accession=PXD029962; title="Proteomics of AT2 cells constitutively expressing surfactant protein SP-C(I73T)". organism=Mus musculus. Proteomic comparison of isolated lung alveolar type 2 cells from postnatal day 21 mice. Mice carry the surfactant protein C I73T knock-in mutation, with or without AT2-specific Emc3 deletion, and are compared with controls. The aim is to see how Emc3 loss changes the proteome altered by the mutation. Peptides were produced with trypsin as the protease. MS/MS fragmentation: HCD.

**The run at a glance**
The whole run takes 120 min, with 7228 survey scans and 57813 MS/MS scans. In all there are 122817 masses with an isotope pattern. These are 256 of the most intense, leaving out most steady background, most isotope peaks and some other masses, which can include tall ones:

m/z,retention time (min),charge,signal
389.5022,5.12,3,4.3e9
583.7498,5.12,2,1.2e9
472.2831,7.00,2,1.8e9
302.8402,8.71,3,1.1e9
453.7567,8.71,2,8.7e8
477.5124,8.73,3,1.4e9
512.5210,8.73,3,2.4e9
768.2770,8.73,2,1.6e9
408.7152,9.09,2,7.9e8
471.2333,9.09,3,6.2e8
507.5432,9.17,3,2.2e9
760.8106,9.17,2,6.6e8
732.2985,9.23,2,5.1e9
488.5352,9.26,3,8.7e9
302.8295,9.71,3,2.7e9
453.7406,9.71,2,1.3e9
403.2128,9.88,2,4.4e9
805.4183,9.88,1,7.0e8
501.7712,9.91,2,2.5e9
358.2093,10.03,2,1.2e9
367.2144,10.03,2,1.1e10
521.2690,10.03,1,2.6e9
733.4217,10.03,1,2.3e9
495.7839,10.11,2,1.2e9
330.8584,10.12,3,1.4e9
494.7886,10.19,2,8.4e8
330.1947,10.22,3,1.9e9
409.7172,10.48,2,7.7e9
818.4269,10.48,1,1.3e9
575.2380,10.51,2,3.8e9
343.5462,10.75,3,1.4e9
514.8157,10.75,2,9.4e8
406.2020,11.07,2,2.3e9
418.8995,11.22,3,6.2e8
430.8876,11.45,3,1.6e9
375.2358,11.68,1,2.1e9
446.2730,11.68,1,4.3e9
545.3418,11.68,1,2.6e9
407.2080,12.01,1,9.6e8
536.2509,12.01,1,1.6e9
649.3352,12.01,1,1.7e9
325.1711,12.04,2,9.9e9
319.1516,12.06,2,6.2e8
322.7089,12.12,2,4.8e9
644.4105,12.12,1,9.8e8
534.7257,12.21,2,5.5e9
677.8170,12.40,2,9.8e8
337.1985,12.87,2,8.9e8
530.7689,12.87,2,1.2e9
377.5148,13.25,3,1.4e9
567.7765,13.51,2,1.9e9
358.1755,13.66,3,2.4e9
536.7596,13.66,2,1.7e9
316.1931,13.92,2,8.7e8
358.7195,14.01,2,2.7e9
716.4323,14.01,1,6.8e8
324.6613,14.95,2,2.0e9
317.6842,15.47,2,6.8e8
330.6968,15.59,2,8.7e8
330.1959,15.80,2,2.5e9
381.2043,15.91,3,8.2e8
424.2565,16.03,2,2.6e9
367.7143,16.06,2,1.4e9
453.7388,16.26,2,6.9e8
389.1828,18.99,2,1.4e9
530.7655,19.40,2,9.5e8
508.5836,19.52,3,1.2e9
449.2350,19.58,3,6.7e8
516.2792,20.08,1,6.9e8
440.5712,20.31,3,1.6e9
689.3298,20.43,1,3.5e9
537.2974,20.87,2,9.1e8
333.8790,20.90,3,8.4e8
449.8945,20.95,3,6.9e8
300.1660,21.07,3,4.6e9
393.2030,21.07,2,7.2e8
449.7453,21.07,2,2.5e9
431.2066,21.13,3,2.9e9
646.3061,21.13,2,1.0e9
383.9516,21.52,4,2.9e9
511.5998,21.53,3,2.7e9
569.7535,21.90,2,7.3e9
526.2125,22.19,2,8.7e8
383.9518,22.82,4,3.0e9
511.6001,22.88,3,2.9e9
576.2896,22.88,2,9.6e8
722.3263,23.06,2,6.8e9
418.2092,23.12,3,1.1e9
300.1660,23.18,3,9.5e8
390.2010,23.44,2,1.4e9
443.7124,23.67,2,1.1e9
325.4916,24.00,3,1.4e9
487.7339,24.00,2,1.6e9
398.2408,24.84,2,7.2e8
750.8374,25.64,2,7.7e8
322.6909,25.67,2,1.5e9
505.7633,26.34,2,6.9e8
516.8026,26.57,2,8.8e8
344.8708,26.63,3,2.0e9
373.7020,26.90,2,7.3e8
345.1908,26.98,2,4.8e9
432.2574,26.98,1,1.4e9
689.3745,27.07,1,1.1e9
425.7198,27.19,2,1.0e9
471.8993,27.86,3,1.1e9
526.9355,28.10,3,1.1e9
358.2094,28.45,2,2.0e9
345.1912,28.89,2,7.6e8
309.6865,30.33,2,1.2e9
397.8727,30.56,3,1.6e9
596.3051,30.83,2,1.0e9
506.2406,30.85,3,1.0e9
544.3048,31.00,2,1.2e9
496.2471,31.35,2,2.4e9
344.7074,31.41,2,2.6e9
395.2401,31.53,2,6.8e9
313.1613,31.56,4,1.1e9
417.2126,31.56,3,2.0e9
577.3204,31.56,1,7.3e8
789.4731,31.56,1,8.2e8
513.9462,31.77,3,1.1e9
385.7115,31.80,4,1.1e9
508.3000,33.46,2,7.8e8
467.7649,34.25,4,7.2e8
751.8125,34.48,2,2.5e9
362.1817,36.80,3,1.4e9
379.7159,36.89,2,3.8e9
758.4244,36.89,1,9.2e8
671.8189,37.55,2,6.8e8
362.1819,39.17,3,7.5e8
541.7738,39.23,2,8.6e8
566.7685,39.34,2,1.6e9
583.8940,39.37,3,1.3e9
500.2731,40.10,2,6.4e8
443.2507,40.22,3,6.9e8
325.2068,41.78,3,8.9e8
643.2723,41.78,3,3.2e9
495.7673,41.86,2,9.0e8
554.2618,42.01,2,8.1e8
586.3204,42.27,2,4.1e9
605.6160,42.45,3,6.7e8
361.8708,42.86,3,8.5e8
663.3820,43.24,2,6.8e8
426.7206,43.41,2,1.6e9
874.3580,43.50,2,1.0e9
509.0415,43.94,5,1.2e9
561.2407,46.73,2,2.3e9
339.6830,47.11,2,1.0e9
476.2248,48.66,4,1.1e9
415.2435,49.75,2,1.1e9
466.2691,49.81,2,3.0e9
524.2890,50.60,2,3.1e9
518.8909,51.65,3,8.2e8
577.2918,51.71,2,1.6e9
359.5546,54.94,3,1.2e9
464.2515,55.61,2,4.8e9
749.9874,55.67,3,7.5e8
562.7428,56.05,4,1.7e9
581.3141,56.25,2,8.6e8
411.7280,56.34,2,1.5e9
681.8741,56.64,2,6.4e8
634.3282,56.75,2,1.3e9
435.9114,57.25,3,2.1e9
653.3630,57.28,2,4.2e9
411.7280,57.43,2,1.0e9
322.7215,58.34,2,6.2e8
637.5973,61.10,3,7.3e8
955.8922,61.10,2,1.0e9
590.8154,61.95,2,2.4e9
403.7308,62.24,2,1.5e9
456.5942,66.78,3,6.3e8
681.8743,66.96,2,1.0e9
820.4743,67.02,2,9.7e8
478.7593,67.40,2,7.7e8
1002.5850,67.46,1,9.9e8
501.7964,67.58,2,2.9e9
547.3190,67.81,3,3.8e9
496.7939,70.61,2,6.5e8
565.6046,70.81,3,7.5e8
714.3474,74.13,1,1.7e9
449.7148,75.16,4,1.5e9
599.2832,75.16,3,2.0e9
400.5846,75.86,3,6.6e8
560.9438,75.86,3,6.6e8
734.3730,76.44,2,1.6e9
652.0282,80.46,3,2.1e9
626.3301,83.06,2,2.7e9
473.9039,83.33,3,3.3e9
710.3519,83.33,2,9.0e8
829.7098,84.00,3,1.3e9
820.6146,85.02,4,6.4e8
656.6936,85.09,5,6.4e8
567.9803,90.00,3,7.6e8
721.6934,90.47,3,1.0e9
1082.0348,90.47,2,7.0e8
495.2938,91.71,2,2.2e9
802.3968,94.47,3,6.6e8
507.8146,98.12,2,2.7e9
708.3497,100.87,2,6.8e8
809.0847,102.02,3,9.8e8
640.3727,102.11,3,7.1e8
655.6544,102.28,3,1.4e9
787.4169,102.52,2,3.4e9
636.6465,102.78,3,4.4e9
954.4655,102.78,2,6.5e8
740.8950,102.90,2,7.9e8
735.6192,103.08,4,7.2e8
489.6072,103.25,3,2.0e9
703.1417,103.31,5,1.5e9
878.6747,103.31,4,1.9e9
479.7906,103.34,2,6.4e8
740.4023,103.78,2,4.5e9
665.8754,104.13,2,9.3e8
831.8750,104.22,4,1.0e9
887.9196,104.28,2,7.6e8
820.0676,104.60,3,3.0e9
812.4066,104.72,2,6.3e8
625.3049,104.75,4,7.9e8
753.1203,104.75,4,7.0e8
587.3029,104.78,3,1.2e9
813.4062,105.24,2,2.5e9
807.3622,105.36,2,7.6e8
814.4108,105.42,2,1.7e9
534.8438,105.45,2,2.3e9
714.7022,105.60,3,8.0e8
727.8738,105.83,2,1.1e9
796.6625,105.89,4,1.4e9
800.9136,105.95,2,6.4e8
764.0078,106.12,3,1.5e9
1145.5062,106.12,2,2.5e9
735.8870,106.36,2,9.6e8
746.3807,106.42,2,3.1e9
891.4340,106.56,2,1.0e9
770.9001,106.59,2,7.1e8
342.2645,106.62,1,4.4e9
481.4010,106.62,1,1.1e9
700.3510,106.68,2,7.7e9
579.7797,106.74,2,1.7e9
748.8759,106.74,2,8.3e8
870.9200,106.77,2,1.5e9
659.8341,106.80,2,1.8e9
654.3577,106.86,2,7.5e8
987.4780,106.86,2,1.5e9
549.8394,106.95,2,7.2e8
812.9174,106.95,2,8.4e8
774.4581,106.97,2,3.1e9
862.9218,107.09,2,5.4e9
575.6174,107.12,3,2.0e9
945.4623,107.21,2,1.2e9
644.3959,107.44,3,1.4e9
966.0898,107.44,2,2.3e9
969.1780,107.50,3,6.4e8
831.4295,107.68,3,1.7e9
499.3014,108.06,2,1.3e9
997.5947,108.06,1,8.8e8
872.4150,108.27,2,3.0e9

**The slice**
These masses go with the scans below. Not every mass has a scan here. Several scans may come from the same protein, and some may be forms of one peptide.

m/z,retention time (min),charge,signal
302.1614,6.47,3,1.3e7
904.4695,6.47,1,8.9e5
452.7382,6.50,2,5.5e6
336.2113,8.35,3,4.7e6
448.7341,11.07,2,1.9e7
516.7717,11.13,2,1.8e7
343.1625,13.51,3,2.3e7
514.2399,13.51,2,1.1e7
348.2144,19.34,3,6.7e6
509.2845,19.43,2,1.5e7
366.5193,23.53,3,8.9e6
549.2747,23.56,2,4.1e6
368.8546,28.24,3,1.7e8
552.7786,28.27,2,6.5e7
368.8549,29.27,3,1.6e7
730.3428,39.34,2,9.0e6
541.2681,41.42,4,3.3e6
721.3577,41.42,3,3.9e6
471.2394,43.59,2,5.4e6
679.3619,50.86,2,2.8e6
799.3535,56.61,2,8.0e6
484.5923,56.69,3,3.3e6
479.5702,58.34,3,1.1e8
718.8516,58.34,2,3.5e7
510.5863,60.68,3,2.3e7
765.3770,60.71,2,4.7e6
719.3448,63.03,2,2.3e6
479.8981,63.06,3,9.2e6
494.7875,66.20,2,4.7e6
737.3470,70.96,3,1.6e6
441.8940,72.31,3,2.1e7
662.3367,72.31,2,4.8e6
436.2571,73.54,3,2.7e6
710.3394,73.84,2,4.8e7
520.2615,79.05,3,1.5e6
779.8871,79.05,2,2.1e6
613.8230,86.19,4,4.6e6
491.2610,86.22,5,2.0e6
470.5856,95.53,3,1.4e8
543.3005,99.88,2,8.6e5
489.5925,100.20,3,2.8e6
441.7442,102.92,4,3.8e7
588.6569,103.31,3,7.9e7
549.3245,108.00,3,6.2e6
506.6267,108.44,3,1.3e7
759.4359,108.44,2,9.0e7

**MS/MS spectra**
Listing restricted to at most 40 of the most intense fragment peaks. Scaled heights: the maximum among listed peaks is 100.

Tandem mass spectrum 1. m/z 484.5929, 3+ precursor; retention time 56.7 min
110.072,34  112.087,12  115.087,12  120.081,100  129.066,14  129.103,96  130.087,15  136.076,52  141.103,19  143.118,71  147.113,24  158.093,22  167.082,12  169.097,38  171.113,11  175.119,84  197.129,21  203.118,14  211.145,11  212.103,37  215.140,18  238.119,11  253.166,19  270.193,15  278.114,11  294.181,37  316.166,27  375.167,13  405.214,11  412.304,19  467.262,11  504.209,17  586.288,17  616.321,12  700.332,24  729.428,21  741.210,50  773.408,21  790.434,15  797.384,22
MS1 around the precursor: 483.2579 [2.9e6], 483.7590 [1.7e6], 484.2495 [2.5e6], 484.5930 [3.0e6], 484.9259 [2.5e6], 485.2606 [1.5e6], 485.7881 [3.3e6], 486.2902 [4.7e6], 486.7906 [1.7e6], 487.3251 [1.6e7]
Fragment matches: imm. F 120.08; y1 175.12; internal-PAF 316.17; y1-17 158.09; y7-17 773.41; y7 790.43; imm. R-17 112.09; internal-PFSAGR 616.32
Candidates:
1) KSPAFMPFSAGRR - 60%

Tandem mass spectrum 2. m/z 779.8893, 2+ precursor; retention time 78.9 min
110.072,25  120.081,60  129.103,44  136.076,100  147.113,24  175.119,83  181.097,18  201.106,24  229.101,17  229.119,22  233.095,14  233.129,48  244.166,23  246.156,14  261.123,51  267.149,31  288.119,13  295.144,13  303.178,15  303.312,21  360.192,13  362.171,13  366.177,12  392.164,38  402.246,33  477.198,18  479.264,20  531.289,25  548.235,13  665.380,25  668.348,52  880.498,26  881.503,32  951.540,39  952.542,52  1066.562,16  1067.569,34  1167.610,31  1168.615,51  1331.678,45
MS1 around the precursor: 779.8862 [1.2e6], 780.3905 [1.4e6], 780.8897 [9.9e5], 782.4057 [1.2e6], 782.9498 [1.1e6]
Fragment matches: imm. Y 136.08; y1 175.12; y5 668.35; internal-PY 261.12; internal-PY-28 233.13; y8 951.54; b3 392.16; y3 402.25; y10 1167.61; y7 880.50; y4 531.29; imm. H 110.07; a2 201.11; internal-EV 229.12; internal-VIHE 479.26; internal-PYTD 477.20; b2 229.10; y9 1066.56; y2 303.18; internal-PYTDA 548.24; internal-TDA 288.12; internal-PYT 362.17; internal-HEV 366.18
Candidates:
1) MPYTDAVIHEVQR - 99%

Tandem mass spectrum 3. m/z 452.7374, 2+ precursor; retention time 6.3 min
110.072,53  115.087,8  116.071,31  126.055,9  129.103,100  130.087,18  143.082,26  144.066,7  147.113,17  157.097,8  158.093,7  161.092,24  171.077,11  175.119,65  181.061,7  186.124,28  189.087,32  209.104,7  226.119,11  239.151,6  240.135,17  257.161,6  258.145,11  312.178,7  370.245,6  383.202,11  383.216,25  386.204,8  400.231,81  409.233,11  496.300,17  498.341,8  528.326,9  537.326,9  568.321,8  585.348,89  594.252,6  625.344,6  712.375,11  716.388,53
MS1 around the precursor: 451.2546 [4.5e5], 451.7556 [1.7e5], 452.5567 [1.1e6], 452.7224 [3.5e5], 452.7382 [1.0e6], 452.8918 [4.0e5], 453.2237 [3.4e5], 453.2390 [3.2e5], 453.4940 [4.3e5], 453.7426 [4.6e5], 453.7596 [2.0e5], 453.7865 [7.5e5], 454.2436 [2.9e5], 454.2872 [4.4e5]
Fragment matches: y5 585.35; y3 400.23; y1 175.12; y6 716.39; b2 189.09; internal-GK 186.12; a2 161.09; y3-17 383.20; b2-18 171.08; internal-PQ 226.12; y4 528.33; y5-17 568.32; y1-17 158.09
Candidates:
1) STMGKPQR - 99%

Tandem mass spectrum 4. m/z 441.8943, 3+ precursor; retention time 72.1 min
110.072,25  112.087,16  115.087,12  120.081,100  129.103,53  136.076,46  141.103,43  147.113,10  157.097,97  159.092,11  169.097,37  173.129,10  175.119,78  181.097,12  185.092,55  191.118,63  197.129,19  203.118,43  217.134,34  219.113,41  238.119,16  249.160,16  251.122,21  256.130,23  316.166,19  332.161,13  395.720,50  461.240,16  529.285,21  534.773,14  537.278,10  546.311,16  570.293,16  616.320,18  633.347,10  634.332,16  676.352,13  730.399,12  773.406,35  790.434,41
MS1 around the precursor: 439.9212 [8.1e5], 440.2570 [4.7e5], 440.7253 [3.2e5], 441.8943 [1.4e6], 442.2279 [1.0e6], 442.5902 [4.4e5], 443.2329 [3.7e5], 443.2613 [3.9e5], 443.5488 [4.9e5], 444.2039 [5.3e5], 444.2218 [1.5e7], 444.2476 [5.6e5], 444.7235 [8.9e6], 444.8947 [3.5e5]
Fragment matches: imm. F 120.08; a2 157.10; y1 175.12; internal-AF-28 191.12; b2 185.09; y7(2+) 395.72; internal-PA-28 141.10; y7 790.43; internal-AF 219.11; internal-PA 169.10; y7-17 773.41; b3 256.13; y5-17 529.29; internal-PAF 316.17; internal-PFSAGR 616.32; y10(2+) 570.29; imm. R-17 112.09; b3-18 238.12; y8(2+) 461.24; y5 546.31; y9(2+) 534.77; y6-17 676.35; internal-PFS 332.16
Candidates:
1) SPAFMPFSAGRR - 99%

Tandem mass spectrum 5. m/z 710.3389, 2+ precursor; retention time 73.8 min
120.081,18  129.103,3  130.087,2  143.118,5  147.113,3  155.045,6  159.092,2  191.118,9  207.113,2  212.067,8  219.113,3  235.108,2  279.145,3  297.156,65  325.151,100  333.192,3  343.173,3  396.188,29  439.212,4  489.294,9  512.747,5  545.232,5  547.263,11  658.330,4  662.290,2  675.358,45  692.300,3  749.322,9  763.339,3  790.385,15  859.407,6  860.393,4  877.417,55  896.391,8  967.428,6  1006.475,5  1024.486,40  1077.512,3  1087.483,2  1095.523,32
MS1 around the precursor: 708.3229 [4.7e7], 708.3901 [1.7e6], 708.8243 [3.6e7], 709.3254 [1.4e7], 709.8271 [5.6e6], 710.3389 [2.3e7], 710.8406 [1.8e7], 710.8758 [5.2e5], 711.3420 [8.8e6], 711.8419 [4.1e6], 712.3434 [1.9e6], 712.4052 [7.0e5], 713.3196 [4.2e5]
Fragment matches: b4 325.15; a4 297.16; y7 877.42; y5 675.36; y8 1024.49; y9 1095.52; b5 396.19; imm. F 120.08; y6 790.39; internal-AF-28 191.12; y3 489.29; b3 212.07; b2 155.05; y7-18 859.41; y8(2+) 512.75; y8-18 1006.48; y5-17 658.33; y7-17 860.39; y7(2+) 439.21; y9-18 1077.51; internal-AF 219.11; internal-GER 343.17; y2 333.19; y1-18 129.10; y1 147.11; internal-FS-28 207.11; b11 1087.48; y1-17 130.09; imm. W 159.09; internal-FS 235.11
Candidates:
1) GN[Ammonia-loss]GIAFSDGERWK - 70%

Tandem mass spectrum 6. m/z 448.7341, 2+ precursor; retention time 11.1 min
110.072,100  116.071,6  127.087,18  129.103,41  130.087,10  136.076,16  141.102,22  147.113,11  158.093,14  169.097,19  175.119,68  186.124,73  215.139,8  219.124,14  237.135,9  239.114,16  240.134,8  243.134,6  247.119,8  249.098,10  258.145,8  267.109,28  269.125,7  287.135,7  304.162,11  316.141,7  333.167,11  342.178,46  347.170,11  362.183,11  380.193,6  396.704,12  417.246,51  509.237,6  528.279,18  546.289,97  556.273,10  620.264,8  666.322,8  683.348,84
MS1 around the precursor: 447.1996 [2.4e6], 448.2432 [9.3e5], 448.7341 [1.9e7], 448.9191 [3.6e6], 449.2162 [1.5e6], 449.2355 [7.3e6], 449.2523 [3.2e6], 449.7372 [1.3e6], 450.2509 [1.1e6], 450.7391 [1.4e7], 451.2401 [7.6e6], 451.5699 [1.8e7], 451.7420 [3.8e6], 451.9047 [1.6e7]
Fragment matches: imm. H 110.07; y4 546.29; y5 683.35; a2 186.12; y1 175.12; y3 417.25; y5(2+) 342.18; internal-HE 267.11; y4-18 528.28; internal-HE-28 239.11; y1-17 158.09; y2 304.16; internal-HEL-18 362.18; b3-18 333.17; internal-HE-18 249.10; internal-VH 237.14; internal-EL-28 215.14; y5-17 666.32; y2-17 287.14; internal-HELE 509.24; internal-HEL 380.19; internal-EL 243.13
Candidates:
1) NVHELER - 99%

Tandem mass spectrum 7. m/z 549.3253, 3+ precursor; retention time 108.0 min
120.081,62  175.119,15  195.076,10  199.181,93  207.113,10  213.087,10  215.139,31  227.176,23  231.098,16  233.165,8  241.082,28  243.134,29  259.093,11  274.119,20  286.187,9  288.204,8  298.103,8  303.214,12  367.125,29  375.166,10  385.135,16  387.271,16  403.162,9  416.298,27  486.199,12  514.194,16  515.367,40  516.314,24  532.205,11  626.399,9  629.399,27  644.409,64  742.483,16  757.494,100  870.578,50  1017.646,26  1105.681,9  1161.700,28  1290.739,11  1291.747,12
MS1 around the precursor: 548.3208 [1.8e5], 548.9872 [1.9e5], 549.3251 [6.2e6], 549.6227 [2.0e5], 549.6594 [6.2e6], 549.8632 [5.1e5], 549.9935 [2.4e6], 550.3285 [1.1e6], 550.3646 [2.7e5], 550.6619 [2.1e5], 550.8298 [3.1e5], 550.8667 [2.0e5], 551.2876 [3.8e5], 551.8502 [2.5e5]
Fragment matches: y6 757.49; a2 199.18; y5 644.41; imm. F 120.08; y7 870.58; y4 515.37; internal-LE-28 215.14; internal-LE 243.13; y10 1161.70; internal-EE-18 241.08; y3 416.30; y8 1017.65; b2 227.18; internal-EE-28 231.10; y2 303.21; y11+i 1291.75; internal-EE 259.09; y11 1290.74; y2-17 286.19; y5-18 626.40
Candidates:
1) ILEEGSFLLEVLRK - 99%

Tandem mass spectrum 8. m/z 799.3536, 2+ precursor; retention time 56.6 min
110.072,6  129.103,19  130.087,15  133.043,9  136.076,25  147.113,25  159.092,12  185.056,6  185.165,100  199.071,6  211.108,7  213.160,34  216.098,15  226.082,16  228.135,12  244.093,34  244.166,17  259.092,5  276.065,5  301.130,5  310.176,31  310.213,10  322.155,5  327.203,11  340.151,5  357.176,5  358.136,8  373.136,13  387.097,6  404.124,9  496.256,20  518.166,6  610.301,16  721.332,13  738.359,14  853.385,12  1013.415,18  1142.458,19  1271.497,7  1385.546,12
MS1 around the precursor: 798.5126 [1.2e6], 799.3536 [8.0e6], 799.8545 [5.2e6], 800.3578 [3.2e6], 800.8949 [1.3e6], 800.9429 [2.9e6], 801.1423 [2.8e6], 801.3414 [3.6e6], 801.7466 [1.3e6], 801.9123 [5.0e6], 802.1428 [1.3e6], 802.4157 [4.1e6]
Fragment matches: a2 185.17; internal-NE 244.09; b2 213.16; y2 310.18; imm. Y 136.08; y1 147.11; y3 496.26; y8 1142.46; y1-18 129.10; y7 1013.42; y4 610.30; internal-NE-18 226.08; internal-NE-28 216.10; y1-17 130.09; y5 738.36; y5-17 721.33; internal-NEE 373.14; internal-LN 228.14; imm. W 159.09; y6 853.39; y10 1385.55; b3 327.20; internal-C[Carbamidomethyl]DQ 404.12; imm. C(cam) 133.04; internal-DQN 358.14; y9 1271.50; internal-C[Carbamidomethyl]DQN 518.17; internal-C[Carbamidomethyl]D 276.07; internal-EE 259.09; internal-LNE 357.18; internal-NW 301.13
Candidates:
1) VLNEEC[Carbamidomethyl]DQNWYK - 99%

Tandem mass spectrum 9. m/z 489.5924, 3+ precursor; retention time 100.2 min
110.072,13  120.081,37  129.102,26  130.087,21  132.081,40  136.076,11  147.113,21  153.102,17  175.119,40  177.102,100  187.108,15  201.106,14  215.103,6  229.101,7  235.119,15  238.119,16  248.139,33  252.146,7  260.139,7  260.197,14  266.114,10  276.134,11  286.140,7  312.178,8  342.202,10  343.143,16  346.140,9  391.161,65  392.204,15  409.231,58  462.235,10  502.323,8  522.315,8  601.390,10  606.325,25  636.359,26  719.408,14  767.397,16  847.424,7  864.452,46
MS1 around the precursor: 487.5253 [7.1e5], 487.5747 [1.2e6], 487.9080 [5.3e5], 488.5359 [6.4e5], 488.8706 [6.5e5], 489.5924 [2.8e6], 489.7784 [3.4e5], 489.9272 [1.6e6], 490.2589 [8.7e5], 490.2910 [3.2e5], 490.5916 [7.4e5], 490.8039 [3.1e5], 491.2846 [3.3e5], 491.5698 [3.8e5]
Fragment matches: a1 177.10; b3 391.16; y3 409.23; y7 864.45; y1 175.12; imm. F 120.08; a2 248.14; y5 636.36; y6 767.40; internal-PMN 343.14; internal-PH 235.12; internal-DV-28 187.11; y3-17 392.20; internal-PM-28 201.11; imm. H 110.07; b2 276.13; y4 522.32; y2 312.18; internal-ADV 286.14; internal-PM 229.10; y7-17 847.42; internal-DV 215.10
Candidates:
1) [Carbamidomethyl]-FADVIPMNLPHR - 75%

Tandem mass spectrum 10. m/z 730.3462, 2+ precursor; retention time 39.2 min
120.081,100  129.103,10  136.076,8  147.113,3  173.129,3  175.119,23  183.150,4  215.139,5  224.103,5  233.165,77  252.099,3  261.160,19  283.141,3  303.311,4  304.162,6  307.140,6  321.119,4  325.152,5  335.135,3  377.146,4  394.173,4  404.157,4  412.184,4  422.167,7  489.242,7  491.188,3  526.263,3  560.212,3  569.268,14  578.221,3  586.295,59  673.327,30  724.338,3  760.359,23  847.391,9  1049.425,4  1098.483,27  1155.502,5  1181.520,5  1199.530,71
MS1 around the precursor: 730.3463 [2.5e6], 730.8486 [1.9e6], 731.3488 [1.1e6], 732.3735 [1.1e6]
Fragment matches: imm. F 120.08; a2 233.17; y12 1199.53; y5 586.30; y6 673.33; y11 1098.48; y7 760.36; y1 175.12; b2 261.16; y5-17 569.27; y8 847.39; y4 489.24; y2 304.16; y12-18 1181.52; internal-LT 215.14; internal-PGQE 412.18; internal-PGQ 283.14; internal-N[Ammonia-loss]GP 252.10
Candidates:
1) FLTN[Ammonia-loss]GPSSSPGQER - 70%

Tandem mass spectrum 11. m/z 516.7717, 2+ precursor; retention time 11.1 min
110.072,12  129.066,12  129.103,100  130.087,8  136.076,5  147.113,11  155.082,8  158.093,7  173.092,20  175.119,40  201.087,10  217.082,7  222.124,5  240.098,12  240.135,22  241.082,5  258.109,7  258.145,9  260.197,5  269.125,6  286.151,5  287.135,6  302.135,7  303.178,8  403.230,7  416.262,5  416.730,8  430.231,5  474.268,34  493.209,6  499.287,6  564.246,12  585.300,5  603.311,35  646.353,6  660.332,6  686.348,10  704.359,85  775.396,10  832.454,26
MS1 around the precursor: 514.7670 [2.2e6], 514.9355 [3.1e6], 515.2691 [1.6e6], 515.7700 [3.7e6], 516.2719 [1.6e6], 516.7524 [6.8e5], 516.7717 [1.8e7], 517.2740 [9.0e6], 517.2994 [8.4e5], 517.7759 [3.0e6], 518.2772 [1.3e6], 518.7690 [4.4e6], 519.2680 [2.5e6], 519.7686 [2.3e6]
Fragment matches: y6 704.36; y1 175.12; y5 603.31; y4 474.27; y7 832.45; internal-EK-18 240.14; a2 173.09; b2 201.09; y6-18 686.35; internal-EK 258.15; y7(2+) 416.73; y3 403.23; y1-17 158.09; internal-TEA 302.14; y2-17 287.14; y2-18 286.15; b4 430.23; y5-18 585.30
Candidates:
1) AEKTEAVER - 99%

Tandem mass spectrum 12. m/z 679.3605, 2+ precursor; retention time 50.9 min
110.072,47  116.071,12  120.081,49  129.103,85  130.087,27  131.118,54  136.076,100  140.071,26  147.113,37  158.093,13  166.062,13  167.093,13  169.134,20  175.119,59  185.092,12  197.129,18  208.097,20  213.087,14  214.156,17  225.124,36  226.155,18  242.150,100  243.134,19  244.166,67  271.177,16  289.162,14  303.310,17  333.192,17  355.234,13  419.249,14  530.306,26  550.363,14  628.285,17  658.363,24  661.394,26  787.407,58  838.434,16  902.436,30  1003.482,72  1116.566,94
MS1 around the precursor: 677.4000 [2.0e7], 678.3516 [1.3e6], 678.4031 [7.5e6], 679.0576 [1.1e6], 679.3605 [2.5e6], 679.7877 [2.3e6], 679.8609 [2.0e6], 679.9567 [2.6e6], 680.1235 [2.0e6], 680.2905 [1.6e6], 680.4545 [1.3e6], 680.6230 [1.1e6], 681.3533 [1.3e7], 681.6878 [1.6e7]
Fragment matches: b2 242.15; y9 1116.57; y8 1003.48; y1 175.12; y6 787.41; b2-17 225.12; y7 902.44; y4 530.31; y5 658.36; a2 214.16; y2 289.16; y1-17 158.09; b3 355.23
Candidates:
1) LQLTDEQLQNR - 99%

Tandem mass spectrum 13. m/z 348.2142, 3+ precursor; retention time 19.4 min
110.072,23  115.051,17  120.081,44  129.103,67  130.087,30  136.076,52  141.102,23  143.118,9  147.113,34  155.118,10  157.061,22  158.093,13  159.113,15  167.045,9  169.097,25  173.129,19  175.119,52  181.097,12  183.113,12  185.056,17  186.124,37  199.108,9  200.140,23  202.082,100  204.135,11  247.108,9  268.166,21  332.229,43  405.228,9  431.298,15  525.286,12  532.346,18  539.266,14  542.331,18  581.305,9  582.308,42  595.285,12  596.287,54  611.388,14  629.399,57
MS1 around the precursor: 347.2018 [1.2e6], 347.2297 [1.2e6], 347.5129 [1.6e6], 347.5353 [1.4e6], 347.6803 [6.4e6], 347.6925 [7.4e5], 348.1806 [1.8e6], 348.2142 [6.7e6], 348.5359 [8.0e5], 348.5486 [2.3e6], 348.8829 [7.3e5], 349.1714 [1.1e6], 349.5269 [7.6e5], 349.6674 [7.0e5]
Fragment matches: y1-18 129.10; y5 629.40; y2 332.23; y1 147.11; y1-17 130.09; b2-18 169.10; y4 532.35; a2 159.11; y3 431.30; y5-18 611.39
Candidates:
1) VSNLPTVK[Carbamidomethyl]K - 75%

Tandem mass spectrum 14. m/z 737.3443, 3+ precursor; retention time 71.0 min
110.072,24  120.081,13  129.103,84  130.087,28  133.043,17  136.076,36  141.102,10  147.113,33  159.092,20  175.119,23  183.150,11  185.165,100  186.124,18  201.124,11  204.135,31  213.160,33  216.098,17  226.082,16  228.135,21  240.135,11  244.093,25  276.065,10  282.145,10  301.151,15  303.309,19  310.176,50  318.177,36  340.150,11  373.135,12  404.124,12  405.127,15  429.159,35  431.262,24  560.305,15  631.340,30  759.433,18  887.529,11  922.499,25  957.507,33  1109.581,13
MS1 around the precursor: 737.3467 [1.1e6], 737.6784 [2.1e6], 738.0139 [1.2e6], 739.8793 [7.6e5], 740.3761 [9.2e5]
Relative to scan 8, the neutral mass is about 612.32 Da heavier. Recurring here: that scan's b2 and y1. Shifted by that mass: that scan's y2 to 922.50 (y8 here).
Fragment matches: a2 185.17; y1-18 129.10; b3-17 310.18; imm. Y 136.08; y3 318.18; y1 147.11; b2 213.16; y2 204.14; y6 631.34; y1-17 130.09; y8 922.50; internal-NE 244.09; y4 431.26; internal-LN 228.14; imm. W 159.09; y2-18 186.12; y7 759.43; internal-NE-28 216.10; imm. C(cam) 133.04; internal-NE-18 226.08; y3-17 301.15; y5 560.31; internal-NEE 373.14; internal-C[Carbamidomethyl]DQ 404.12; internal-C[Carbamidomethyl]D 276.07
Candidates:
1) VLNEEC[Carbamidomethyl]DQNWYKAELNGK - 99%

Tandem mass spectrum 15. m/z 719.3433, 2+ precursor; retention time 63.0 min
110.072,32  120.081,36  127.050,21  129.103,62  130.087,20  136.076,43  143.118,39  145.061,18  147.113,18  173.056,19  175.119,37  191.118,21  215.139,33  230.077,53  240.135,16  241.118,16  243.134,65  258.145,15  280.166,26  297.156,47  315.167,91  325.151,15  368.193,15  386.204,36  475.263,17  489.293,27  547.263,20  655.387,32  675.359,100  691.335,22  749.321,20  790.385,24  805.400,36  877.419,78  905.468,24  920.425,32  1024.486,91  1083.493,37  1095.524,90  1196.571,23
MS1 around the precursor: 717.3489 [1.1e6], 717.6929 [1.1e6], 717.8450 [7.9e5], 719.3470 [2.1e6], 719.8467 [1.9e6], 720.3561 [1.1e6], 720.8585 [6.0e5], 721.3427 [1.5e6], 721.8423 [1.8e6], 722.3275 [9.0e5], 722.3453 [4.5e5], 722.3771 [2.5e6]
Fragment matches: y5 675.36; y8 1024.49; y9 1095.52; y7 877.42; y1-18 129.10; b3 230.08; imm. F 120.08; y3 489.29; y6 790.39; y1-17 130.09; b2 173.06; y1 147.11; a2 145.06; b4-18 325.15
Candidates:
1) GN[Deamidated]GIAFSDGERWK - 95%

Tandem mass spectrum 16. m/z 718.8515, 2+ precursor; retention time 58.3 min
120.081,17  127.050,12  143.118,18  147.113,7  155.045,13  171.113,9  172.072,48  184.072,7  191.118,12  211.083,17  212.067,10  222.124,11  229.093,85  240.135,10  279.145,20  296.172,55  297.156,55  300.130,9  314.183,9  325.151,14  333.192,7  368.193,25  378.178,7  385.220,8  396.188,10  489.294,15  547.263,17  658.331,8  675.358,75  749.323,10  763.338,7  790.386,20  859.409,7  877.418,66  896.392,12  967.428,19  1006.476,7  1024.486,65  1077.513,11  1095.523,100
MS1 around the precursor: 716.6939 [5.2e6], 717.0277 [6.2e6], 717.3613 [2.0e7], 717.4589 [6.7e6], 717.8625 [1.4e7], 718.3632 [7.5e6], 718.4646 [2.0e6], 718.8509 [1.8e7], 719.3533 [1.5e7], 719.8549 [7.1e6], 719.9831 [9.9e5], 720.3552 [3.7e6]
Relative to scan 15, the neutral mass is about 0.98 Da lighter. Shared peaks include that scan's y1, y3, y5, y6, y7, y8 and y9. Moved by the same mass: scan 15's b2 to 172.07, b3 to 229.09.
Fragment matches: y9 1095.52; b3 229.09; y5 675.36; y7 877.42; y8 1024.49; b2 172.07; y6 790.39; internal-GI-28 143.12; imm. F 120.08; b3-18 211.08; y3 489.29; b4-17 325.15; b2-17 155.05; y9-18 1077.51; b3-17 212.07; b5-17 396.19; internal-GI 171.11; y5-17 658.33; y8-18 1006.48; y1 147.11; y7-18 859.41; y2 333.19
Candidates:
1) GNGIAFSDGERWK - 99%

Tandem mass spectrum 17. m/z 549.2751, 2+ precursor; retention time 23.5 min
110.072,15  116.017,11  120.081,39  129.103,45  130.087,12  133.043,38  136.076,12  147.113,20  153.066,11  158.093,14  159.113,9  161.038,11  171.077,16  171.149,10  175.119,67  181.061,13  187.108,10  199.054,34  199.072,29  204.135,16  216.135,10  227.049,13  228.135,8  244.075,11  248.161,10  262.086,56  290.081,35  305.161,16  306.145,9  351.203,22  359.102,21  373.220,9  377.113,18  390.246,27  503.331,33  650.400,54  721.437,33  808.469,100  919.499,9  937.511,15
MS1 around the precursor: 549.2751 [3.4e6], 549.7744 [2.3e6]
Fragment matches: y7 808.47; y1 175.12; a2 262.09; y5 650.40; imm. F 120.08; a1 133.04; b2 290.08; y6 721.44; y4 503.33; y3 390.25; b3-18 359.10; b3 377.11; y8 937.51; y1-17 158.09; internal-SK 216.14; y3-17 373.22; internal-SAF 306.15; y8-18 919.50
Candidates:
1) C[Carbamidomethyl]ESAFLSKR - 99%

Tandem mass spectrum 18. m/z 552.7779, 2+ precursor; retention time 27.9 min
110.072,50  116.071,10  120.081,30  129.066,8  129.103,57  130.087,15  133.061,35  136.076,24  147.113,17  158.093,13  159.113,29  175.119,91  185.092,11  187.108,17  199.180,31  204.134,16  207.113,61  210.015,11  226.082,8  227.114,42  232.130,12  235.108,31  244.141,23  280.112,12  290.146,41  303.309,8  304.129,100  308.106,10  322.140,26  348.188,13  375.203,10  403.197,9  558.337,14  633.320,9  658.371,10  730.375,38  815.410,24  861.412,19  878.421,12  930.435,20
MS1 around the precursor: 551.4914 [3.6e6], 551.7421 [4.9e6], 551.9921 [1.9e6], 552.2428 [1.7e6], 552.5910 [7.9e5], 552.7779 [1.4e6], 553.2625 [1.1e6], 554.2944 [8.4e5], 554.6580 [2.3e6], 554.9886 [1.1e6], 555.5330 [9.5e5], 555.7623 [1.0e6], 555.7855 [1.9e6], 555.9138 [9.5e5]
Fragment matches: y1 175.12; b2-17 227.11; y2 290.15; y6 730.38; b7 815.41; b2 244.14; b8 930.44; y7 861.41; y1-17 158.09; y5 633.32
Candidates:
1) SRMPTLEDR - 99%

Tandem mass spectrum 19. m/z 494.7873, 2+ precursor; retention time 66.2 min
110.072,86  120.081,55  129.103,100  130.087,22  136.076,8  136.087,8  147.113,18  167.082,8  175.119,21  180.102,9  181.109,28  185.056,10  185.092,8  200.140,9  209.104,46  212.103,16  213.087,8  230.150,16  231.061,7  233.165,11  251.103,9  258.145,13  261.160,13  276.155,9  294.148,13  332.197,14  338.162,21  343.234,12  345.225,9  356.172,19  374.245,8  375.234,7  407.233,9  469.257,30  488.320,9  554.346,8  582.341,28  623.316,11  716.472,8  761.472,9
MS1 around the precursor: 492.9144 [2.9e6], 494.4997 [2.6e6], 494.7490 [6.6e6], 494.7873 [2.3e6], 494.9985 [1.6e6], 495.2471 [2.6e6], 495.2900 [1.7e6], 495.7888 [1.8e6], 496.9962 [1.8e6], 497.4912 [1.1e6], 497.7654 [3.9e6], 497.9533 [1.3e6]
Fragment matches: y1-18 129.10; imm. H 110.07; imm. F 120.08; b2 209.10; b4 469.26; b5 582.34; a2 181.11; y1-17 130.09; b3-18 338.16; b3 356.17; y1 147.11; y2-64 230.15; internal-AFL 332.20; internal-FL 261.16; y2 294.15; y3-64 343.23; internal-FL-28 233.17; y3 407.23; internal-FLI 374.25; y6-64 716.47; a5 554.35
Candidates:
1) HAFLILM[Oxidation]K - 99%

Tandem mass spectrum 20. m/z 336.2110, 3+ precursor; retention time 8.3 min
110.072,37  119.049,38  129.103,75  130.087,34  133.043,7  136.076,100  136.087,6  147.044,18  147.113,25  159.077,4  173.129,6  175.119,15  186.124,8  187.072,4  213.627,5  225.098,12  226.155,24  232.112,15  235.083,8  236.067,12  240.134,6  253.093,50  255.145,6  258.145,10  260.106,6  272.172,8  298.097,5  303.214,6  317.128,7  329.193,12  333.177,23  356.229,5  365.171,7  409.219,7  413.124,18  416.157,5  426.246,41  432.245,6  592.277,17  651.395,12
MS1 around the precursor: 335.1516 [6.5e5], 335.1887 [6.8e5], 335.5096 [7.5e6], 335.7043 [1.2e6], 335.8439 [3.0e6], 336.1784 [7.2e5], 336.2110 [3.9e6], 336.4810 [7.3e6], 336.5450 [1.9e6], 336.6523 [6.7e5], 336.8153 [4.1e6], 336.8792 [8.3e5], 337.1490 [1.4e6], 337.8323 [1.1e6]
Fragment matches: y4 426.25; y1 175.12; y6 651.40; y3 329.19; y2 272.17; y4-17 409.22; b3-17 240.13; y2-17 255.15; y4(2+) 213.63; b4 356.23
Candidates:
1) AGKVPKPGPR - 99%

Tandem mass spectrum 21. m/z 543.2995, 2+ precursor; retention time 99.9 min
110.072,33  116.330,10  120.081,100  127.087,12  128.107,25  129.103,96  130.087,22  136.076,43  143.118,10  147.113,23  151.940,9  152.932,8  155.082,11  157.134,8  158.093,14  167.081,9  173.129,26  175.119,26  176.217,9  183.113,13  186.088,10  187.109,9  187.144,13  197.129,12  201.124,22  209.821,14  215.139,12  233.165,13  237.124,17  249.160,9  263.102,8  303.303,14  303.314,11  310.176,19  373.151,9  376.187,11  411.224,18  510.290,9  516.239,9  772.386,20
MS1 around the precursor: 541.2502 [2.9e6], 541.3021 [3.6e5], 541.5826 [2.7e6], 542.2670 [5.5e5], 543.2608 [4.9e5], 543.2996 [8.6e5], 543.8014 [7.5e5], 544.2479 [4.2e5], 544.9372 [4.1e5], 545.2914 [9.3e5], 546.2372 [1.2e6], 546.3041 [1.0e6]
Fragment matches: imm. F 120.08; y1-18 129.10; imm. Y 136.08; a2 173.13; y1 147.11; y1-17 130.09; b2 201.12; y6 772.39; y2 310.18; y3 411.22; internal-TL-28 187.14; b2-18 183.11; internal-TL-18 197.13; internal-TL 215.14; internal-LFD 376.19; y4 510.29; internal-FD 263.10
Candidates:
1) VTLFDVTYK - 99%

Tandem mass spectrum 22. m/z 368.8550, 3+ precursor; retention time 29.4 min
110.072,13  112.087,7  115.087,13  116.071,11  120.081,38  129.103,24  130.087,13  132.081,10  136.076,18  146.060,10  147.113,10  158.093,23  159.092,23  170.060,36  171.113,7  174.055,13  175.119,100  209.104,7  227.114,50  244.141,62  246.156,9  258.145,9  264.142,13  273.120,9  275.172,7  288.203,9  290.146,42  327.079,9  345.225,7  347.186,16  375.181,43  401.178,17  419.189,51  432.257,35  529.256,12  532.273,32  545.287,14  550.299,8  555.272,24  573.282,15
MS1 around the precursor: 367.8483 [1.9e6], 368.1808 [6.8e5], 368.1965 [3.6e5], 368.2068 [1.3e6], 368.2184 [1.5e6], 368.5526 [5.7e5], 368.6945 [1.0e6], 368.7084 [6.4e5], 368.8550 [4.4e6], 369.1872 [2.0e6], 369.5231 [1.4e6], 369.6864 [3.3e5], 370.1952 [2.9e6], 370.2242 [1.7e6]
Same neutral mass as scan 18, at another charge, but 2 min later. Recurring here: that scan's b2, y1 and y2.
Fragment matches: y1 175.12; b2 244.14; y3 419.19; b2-17 227.11; b3 375.18; y2 290.15; y4 532.27; b5-18 555.27; y1-17 158.09; y3-18 401.18; a3 347.19; b5 573.28; a5 545.29; y2-17 273.12; imm. R-17 112.09
Candidates:
1) SRMPTLEDR - 99%

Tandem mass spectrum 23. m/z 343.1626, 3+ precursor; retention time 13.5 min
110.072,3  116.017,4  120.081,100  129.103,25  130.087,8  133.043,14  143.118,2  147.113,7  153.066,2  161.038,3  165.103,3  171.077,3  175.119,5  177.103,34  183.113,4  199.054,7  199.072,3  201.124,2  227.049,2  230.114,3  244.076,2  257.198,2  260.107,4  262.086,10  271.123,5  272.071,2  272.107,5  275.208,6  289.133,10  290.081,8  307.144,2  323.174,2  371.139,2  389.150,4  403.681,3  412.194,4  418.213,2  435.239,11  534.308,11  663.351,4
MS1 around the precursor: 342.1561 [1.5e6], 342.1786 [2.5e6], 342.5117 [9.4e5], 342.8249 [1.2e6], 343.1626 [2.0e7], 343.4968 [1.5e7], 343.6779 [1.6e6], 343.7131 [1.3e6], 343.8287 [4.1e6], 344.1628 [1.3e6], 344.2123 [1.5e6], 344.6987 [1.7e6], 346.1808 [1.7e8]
Fragment matches: imm. F 120.08; a2 177.10; y1-18 129.10; imm. C(cam) 133.04; y4 534.31; y3 435.24; internal-C[Carbamidomethyl]E-28 262.09; internal-C[Carbamidomethyl]K 289.13; internal-C[Carbamidomethyl]E 290.08; y1-17 130.09; y1 147.11; y2 275.21; internal-VC[Carbamidomethyl] 260.11; y6(2+) 412.19; internal-C[Carbamidomethyl]EV 389.15; y5 663.35; y6-17(2+) 403.68; y2-18 257.20; y5-18(2+) 323.17; internal-C[Carbamidomethyl]EV-18 371.14; y3-17 418.21; internal-C[Carbamidomethyl]E-18 272.07
Candidates:
1) GFC[Carbamidomethyl]EVC[Carbamidomethyl]KK - 99%

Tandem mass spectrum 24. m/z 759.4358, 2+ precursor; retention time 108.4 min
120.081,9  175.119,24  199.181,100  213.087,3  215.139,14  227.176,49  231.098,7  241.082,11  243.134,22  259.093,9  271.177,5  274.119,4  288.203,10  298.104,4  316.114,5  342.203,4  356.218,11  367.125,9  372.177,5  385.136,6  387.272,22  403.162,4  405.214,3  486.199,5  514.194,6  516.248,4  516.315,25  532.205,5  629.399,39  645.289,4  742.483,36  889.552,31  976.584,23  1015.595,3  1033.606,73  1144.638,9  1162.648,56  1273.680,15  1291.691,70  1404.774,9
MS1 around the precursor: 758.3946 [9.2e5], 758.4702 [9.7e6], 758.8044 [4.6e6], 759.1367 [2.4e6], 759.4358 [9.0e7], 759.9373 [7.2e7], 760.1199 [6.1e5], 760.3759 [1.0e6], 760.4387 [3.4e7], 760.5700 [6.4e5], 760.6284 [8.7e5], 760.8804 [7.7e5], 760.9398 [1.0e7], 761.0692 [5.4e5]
Compared with scan 7, this peptide measures about 128.10 Da lighter. The peaks in common include scan 7's b2. Moved by the same mass: scan 7's y2 to 175.12 (y1 here), y3 to 288.20 (y2 here), y4 to 387.27 (y3 here), y5 to 516.32 (y4 here), y6 to 629.40 (y5 here).
Fragment matches: a2 199.18; y9 1033.61; y11 1291.69; y10 1162.65; b2 227.18; y5 629.40; y6 742.48; y7 889.55; y4 516.32; y1 175.12; y8 976.58; y3 387.27; internal-LE 243.13; y11-18 1273.68; internal-LE-28 215.14; internal-EE-18 241.08; b3 356.22; y2 288.20; y12 1404.77; internal-EE 259.09; y10-18 1144.64; imm. F 120.08; internal-EE-28 231.10; internal-LEE 372.18; y2-17 271.18; internal-EEG 316.11; internal-EEG-18 298.10; internal-LEV 342.20; y9-18 1015.60; internal-GSFL 405.21
Candidates:
1) ILEEGSFLLEVLR - 99%

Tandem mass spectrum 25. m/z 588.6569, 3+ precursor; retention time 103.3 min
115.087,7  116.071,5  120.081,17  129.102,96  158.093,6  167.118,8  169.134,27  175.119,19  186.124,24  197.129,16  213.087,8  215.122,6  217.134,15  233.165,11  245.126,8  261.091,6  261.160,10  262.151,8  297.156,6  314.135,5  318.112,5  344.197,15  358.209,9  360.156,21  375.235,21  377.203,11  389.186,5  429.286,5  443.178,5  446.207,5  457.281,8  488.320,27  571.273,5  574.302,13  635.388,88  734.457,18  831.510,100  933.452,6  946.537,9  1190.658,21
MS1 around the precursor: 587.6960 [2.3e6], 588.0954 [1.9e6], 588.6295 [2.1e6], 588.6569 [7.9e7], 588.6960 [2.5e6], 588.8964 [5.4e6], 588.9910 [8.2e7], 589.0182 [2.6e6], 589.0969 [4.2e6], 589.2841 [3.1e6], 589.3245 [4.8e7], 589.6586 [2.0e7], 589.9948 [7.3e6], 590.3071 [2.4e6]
Fragment matches: y7 831.51; y5 635.39; internal-PV-28 169.13; y4 488.32; internal-GK 186.12; y10 1190.66; internal-PFD 360.16; y3 375.24; y1 175.12; y6 734.46; imm. F 120.08; internal-PV 197.13; internal-PVF 344.20; b5 574.30; internal-FI-28 233.17; internal-FI 261.16; y3-17 358.21; y8 946.54; internal-DP 213.09; internal-PVFI 457.28; y2 262.15; y2-17 245.13; b8 933.45; y1-17 158.09; internal-ME 261.09; b4 446.21; b3 389.19; internal-MEG 318.11
Candidates:
1) KMEGKPFDPVFILSR - 99%

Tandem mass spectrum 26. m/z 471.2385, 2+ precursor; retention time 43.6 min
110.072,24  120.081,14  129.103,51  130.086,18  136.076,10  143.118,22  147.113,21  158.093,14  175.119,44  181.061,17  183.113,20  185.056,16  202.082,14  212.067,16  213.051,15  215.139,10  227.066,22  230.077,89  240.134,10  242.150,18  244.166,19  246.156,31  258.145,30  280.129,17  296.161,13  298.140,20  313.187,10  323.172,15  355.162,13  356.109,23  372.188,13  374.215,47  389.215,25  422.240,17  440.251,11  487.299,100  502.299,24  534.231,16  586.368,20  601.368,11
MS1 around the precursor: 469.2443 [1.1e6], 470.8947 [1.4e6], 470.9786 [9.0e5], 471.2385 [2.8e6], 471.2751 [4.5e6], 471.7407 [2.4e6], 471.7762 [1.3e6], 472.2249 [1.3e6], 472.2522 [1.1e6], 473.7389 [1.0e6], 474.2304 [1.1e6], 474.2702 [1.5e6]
Fragment matches: y4 487.30; y3 374.22; y1 175.12; y2 246.16; b3 356.11; b2 227.07; y5 586.37; y1-17 158.09; internal-LQA 313.19
Candidates:
1) [Gln->pyro-Glu]-QDEVLQAR - 99%

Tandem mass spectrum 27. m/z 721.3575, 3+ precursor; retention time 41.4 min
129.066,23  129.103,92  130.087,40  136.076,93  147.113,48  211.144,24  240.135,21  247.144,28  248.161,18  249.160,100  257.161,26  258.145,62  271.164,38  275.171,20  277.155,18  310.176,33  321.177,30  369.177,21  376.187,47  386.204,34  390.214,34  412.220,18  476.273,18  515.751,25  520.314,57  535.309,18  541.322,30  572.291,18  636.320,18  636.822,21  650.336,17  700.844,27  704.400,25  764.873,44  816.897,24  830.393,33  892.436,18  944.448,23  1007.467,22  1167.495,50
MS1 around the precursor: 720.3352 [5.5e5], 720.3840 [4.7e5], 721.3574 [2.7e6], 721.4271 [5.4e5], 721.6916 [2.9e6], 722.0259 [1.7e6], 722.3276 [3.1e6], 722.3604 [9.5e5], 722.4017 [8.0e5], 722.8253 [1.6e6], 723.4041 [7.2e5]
Fragment matches: y1-18 129.10; y2-17 258.15; y1 147.11; b13(2+) 764.87; y1-17 130.09; b4(2+) 271.16; y3-18 386.20; b14(2+) 830.39; b4 541.32; b12(2+) 700.84; y2-18 257.16; b9(2+) 515.75; b16(2+) 944.45; b11(2+)+i 636.82; y2 275.17; b10(2+) 572.29; b11(2+) 636.32
Candidates:
1) RRLDGESSELQEQMVEQK - 99%
Likely co-fragmented peptide: YIC[Carbamidomethyl]DNQDTISSK, charge 2, m/z 722.33; its peaks: b2 277.16; y3 321.18; y5 535.31; y6 650.34; y8 892.44; y9 1007.47; y10 1167.50

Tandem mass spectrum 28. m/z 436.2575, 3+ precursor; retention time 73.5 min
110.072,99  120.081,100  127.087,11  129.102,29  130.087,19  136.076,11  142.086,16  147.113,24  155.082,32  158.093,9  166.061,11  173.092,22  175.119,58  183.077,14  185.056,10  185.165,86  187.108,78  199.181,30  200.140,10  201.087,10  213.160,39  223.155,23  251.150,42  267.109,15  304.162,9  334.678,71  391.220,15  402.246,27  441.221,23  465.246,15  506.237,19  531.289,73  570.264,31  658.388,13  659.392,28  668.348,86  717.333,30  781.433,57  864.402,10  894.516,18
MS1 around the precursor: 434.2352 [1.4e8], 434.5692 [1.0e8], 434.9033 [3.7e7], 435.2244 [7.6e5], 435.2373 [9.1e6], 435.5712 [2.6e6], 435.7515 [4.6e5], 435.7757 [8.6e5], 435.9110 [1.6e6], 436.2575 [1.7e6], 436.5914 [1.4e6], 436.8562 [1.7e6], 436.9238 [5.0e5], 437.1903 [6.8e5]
Fragment matches: imm. H 110.07; y5 668.35; internal-LV-28 185.17; y4 531.29; y5(2+) 334.68; y1 175.12; y6 781.43; internal-LH 251.15; internal-LV 213.16; y3 402.25; internal-LH-28 223.16; a2 173.09; y7 894.52; y6(2+) 391.22; internal-HE 267.11; b2-18 183.08; b2 201.09; y1-17 158.09
Candidates:
1) EALVILHENIR - 99%
Likely co-fragmented peptide: DVDDFFEHER, charge 3, m/z 436.86; its peaks: y2 304.16; y3 441.22; y4 570.26; y5 717.33; y6 864.40

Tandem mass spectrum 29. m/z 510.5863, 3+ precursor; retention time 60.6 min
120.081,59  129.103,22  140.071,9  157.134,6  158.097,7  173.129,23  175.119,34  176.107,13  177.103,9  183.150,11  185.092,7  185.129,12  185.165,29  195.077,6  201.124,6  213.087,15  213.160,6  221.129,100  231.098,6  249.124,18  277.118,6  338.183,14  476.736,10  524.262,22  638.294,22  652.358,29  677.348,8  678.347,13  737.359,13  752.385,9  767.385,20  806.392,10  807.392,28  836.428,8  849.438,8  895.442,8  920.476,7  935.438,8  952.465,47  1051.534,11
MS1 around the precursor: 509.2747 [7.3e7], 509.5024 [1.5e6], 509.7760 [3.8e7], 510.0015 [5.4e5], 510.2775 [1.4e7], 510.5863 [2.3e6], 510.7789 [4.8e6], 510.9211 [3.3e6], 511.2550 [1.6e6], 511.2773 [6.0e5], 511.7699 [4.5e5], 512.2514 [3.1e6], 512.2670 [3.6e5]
Fragment matches: a2 221.13; imm. F 120.08; y7 952.47; y1 175.12; y4 652.36; internal-TV-28 173.13; y3 524.26; y5 767.39; b2 249.12; internal-ET-18 213.09; y2 338.18; y8 1051.53; y7(2+) 476.74; y6 895.44; y7-17 935.44; internal-TV 201.12; internal-FE 277.12; internal-ET 231.10
Candidates:
1) TFETVGQDKWYR - 99%

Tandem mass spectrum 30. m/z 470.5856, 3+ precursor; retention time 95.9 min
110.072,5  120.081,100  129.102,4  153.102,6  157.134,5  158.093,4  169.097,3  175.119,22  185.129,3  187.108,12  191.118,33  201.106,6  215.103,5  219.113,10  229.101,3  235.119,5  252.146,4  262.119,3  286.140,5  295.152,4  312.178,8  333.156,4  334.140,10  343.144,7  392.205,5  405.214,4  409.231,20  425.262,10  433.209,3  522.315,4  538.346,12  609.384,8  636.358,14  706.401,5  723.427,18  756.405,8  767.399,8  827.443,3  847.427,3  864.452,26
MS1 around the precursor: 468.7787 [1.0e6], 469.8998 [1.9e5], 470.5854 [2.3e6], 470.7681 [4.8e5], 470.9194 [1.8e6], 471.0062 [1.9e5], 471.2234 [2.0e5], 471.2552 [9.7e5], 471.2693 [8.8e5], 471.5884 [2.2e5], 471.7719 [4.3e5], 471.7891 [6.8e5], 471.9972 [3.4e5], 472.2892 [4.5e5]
Fragment matches: imm. F 120.08; a2 191.12; y7 864.45; y1 175.12; y3 409.23; y5 636.36; internal-DV-28 187.11; b2 219.11; b3 334.14; y2 312.18; y6 767.40; internal-PMN 343.14; internal-PM-28 201.11; y3-17 392.21; internal-PH 235.12; imm. H 110.07; internal-DV 215.10; internal-ADV 286.14; y4 522.32; y1-17 158.09; y2-17 295.15; a4 405.21; y7-17 847.43; b4 433.21; internal-PM 229.10
Candidates:
1) FADVIPMNLPHR - 99%

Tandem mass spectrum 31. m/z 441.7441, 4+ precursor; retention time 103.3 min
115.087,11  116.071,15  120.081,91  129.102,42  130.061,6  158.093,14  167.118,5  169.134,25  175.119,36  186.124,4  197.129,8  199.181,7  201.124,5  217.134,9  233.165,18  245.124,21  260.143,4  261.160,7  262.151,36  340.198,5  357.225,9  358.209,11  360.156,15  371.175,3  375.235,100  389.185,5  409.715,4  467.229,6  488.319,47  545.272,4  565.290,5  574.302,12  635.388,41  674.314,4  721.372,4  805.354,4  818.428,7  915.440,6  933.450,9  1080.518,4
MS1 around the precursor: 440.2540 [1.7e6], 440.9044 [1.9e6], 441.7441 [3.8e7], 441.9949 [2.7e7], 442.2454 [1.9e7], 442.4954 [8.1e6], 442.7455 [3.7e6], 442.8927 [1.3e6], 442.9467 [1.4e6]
Same neutral mass as scan 25, in a different charge state and at about the same time. Recurring here: scan 25's b3, b5, b8, y1, y2, y3, y4 and y5.
Fragment matches: y3 375.24; imm. F 120.08; y4 488.32; y5 635.39; y1 175.12; y2 262.15; internal-PV-28 169.13; y2-17 245.12; internal-FI-28 233.17; internal-PFD 360.16; y1-17 158.09; b5 574.30; y3-17 358.21; y3-18 357.23; b8 933.45; internal-PV 197.13; internal-FI 261.16; b7 818.43; b8(2+) 467.23; b8-18 915.44; internal-LS 201.12; b10(2+) 565.29; b3 389.19; internal-GK 186.12; b2 260.14; b7(2+) 409.72; b3-18 371.18
Candidates:
1) KMEGKPFDPVFILSR - 99%

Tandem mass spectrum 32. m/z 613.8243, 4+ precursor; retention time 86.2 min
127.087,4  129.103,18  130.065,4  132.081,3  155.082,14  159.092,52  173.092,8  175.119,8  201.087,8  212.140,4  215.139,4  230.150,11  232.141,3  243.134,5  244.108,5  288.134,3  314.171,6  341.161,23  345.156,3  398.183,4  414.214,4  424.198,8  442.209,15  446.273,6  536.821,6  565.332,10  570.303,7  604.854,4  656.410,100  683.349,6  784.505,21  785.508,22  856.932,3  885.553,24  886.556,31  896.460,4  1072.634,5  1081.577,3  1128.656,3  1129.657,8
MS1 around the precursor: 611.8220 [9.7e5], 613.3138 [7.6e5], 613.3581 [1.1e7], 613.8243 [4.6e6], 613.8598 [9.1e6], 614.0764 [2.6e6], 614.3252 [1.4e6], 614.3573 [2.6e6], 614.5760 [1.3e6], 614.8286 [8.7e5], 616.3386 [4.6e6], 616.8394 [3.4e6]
Fragment matches: a2 173.09; b2 201.09; y1 175.12; b11-18(2+) 570.30; b3 314.17; y5 683.35; y7 896.46; y15(2+) 856.93; y9 1081.58
Candidates:
1) AELEALLSSKDDVGKNVHELER - 90%

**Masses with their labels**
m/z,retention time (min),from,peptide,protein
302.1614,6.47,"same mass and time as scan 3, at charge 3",STMGKPQR,Rpl10a
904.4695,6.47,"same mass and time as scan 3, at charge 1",STMGKPQR,Rpl10a
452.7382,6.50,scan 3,STMGKPQR,Rpl10a
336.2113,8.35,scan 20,AGKVPKPGPR,Ndufv2
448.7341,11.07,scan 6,NVHELER,Myh14
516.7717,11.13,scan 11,AEKTEAVER,Myh14
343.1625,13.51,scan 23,GFC[Carbamidomethyl]EVC[Carbamidomethyl]KK,Psap
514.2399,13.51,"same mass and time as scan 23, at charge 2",GFC[Carbamidomethyl]EVC[Carbamidomethyl]KK,Psap
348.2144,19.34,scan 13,VSNLPTVK[Carbamidomethyl]K (uncertain),"Gsta3, if the peptide is right"
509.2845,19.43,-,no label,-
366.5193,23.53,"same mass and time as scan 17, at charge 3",C[Carbamidomethyl]ESAFLSKR,Rpl24
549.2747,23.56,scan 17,C[Carbamidomethyl]ESAFLSKR,Rpl24
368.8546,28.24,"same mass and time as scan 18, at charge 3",SRMPTLEDR,Cyp2f2
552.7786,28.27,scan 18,SRMPTLEDR,Cyp2f2
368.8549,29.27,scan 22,SRMPTLEDR,Cyp2f2
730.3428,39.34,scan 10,FLTN[Ammonia-loss]GPSSSPGQER (uncertain),"Myh14, if the peptide is right"
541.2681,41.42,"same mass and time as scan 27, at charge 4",RRLDGESSELQEQMVEQK,Myh14
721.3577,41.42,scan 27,RRLDGESSELQEQMVEQK,Myh14
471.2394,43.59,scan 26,[Gln->pyro-Glu]-QDEVLQAR,Myh14
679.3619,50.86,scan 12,LQLTDEQLQNR,Vwa8
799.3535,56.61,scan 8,VLNEEC[Carbamidomethyl]DQNWYK,Grb2
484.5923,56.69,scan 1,KSPAFMPFSAGRR (uncertain),"Cyp2f2, if the peptide is right"
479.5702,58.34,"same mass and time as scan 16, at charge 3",GNGIAFSDGERWK,Cyp2f2
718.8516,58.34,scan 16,GNGIAFSDGERWK,Cyp2f2
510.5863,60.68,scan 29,TFETVGQDKWYR,Acsf2
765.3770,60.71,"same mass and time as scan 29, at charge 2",TFETVGQDKWYR,Acsf2
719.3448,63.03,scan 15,GN[Deamidated]GIAFSDGERWK,Cyp2f2
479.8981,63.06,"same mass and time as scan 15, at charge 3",GN[Deamidated]GIAFSDGERWK,Cyp2f2
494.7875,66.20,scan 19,HAFLILM[Oxidation]K,Cyp2f2
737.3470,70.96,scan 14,VLNEEC[Carbamidomethyl]DQNWYKAELNGK,Grb2
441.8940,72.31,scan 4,SPAFMPFSAGRR,Cyp2f2
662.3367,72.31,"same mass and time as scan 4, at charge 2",SPAFMPFSAGRR,Cyp2f2
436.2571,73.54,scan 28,EALVILHENIR,Acsf2
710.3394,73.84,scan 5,GN[Ammonia-loss]GIAFSDGERWK (uncertain),"Cyp2f2, if the peptide is right"
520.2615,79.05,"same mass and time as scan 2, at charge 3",MPYTDAVIHEVQR,Cyp2f2
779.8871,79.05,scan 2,MPYTDAVIHEVQR,Cyp2f2
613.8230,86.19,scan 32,AELEALLSSKDDVGKNVHELER,Myh14
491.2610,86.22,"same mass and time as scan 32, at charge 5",AELEALLSSKDDVGKNVHELER,Myh14
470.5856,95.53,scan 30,FADVIPMNLPHR,Cyp2f2
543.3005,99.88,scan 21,VTLFDVTYK,Nphp4
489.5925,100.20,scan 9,[Carbamidomethyl]-FADVIPMNLPHR (uncertain),"Cyp2f2, if the peptide is right"
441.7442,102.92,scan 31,KMEGKPFDPVFILSR,Cyp2f2
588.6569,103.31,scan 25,KMEGKPFDPVFILSR,Cyp2f2
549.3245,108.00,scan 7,ILEEGSFLLEVLRK,Cyp2f2
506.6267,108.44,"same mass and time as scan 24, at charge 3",ILEEGSFLLEVLR,Cyp2f2
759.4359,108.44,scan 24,ILEEGSFLLEVLR,Cyp2f2

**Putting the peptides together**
- Scans 2, 4, 7, 15, 16, 18, 19, 22, 24, 25, 30 and 31: 9 peptides of Cytochrome P450 2F2 (Cyp2f2, P33267). These scans cover residues 110-122, 146-173, 309-316, 335-343, 346-370 and 423-434 of its 491 residues. Scans 1, 5 and 9 may belong here too.
- Scans 6, 11, 26, 27 and 32: 5 peptides of Myosin-14 (Myh14, Q6URW6). These scans cover residues 871-878, 1079-1096, 1430-1438 and 1532-1553 of its 2000 residues. Scan 10 may belong here too.
- Scans 8 and 14: 2 peptides of Growth factor receptor-bound protein 2 (Grb2, Q60631). These scans cover residues 27-44 of its 217 residues.
- Scans 28 and 29: 2 peptides of Medium-chain acyl-CoA ligase ACSF2, mitochondrial (Acsf2, Q8VCW8). These scans cover residues 89-99 and 479-490 of its 615 residues.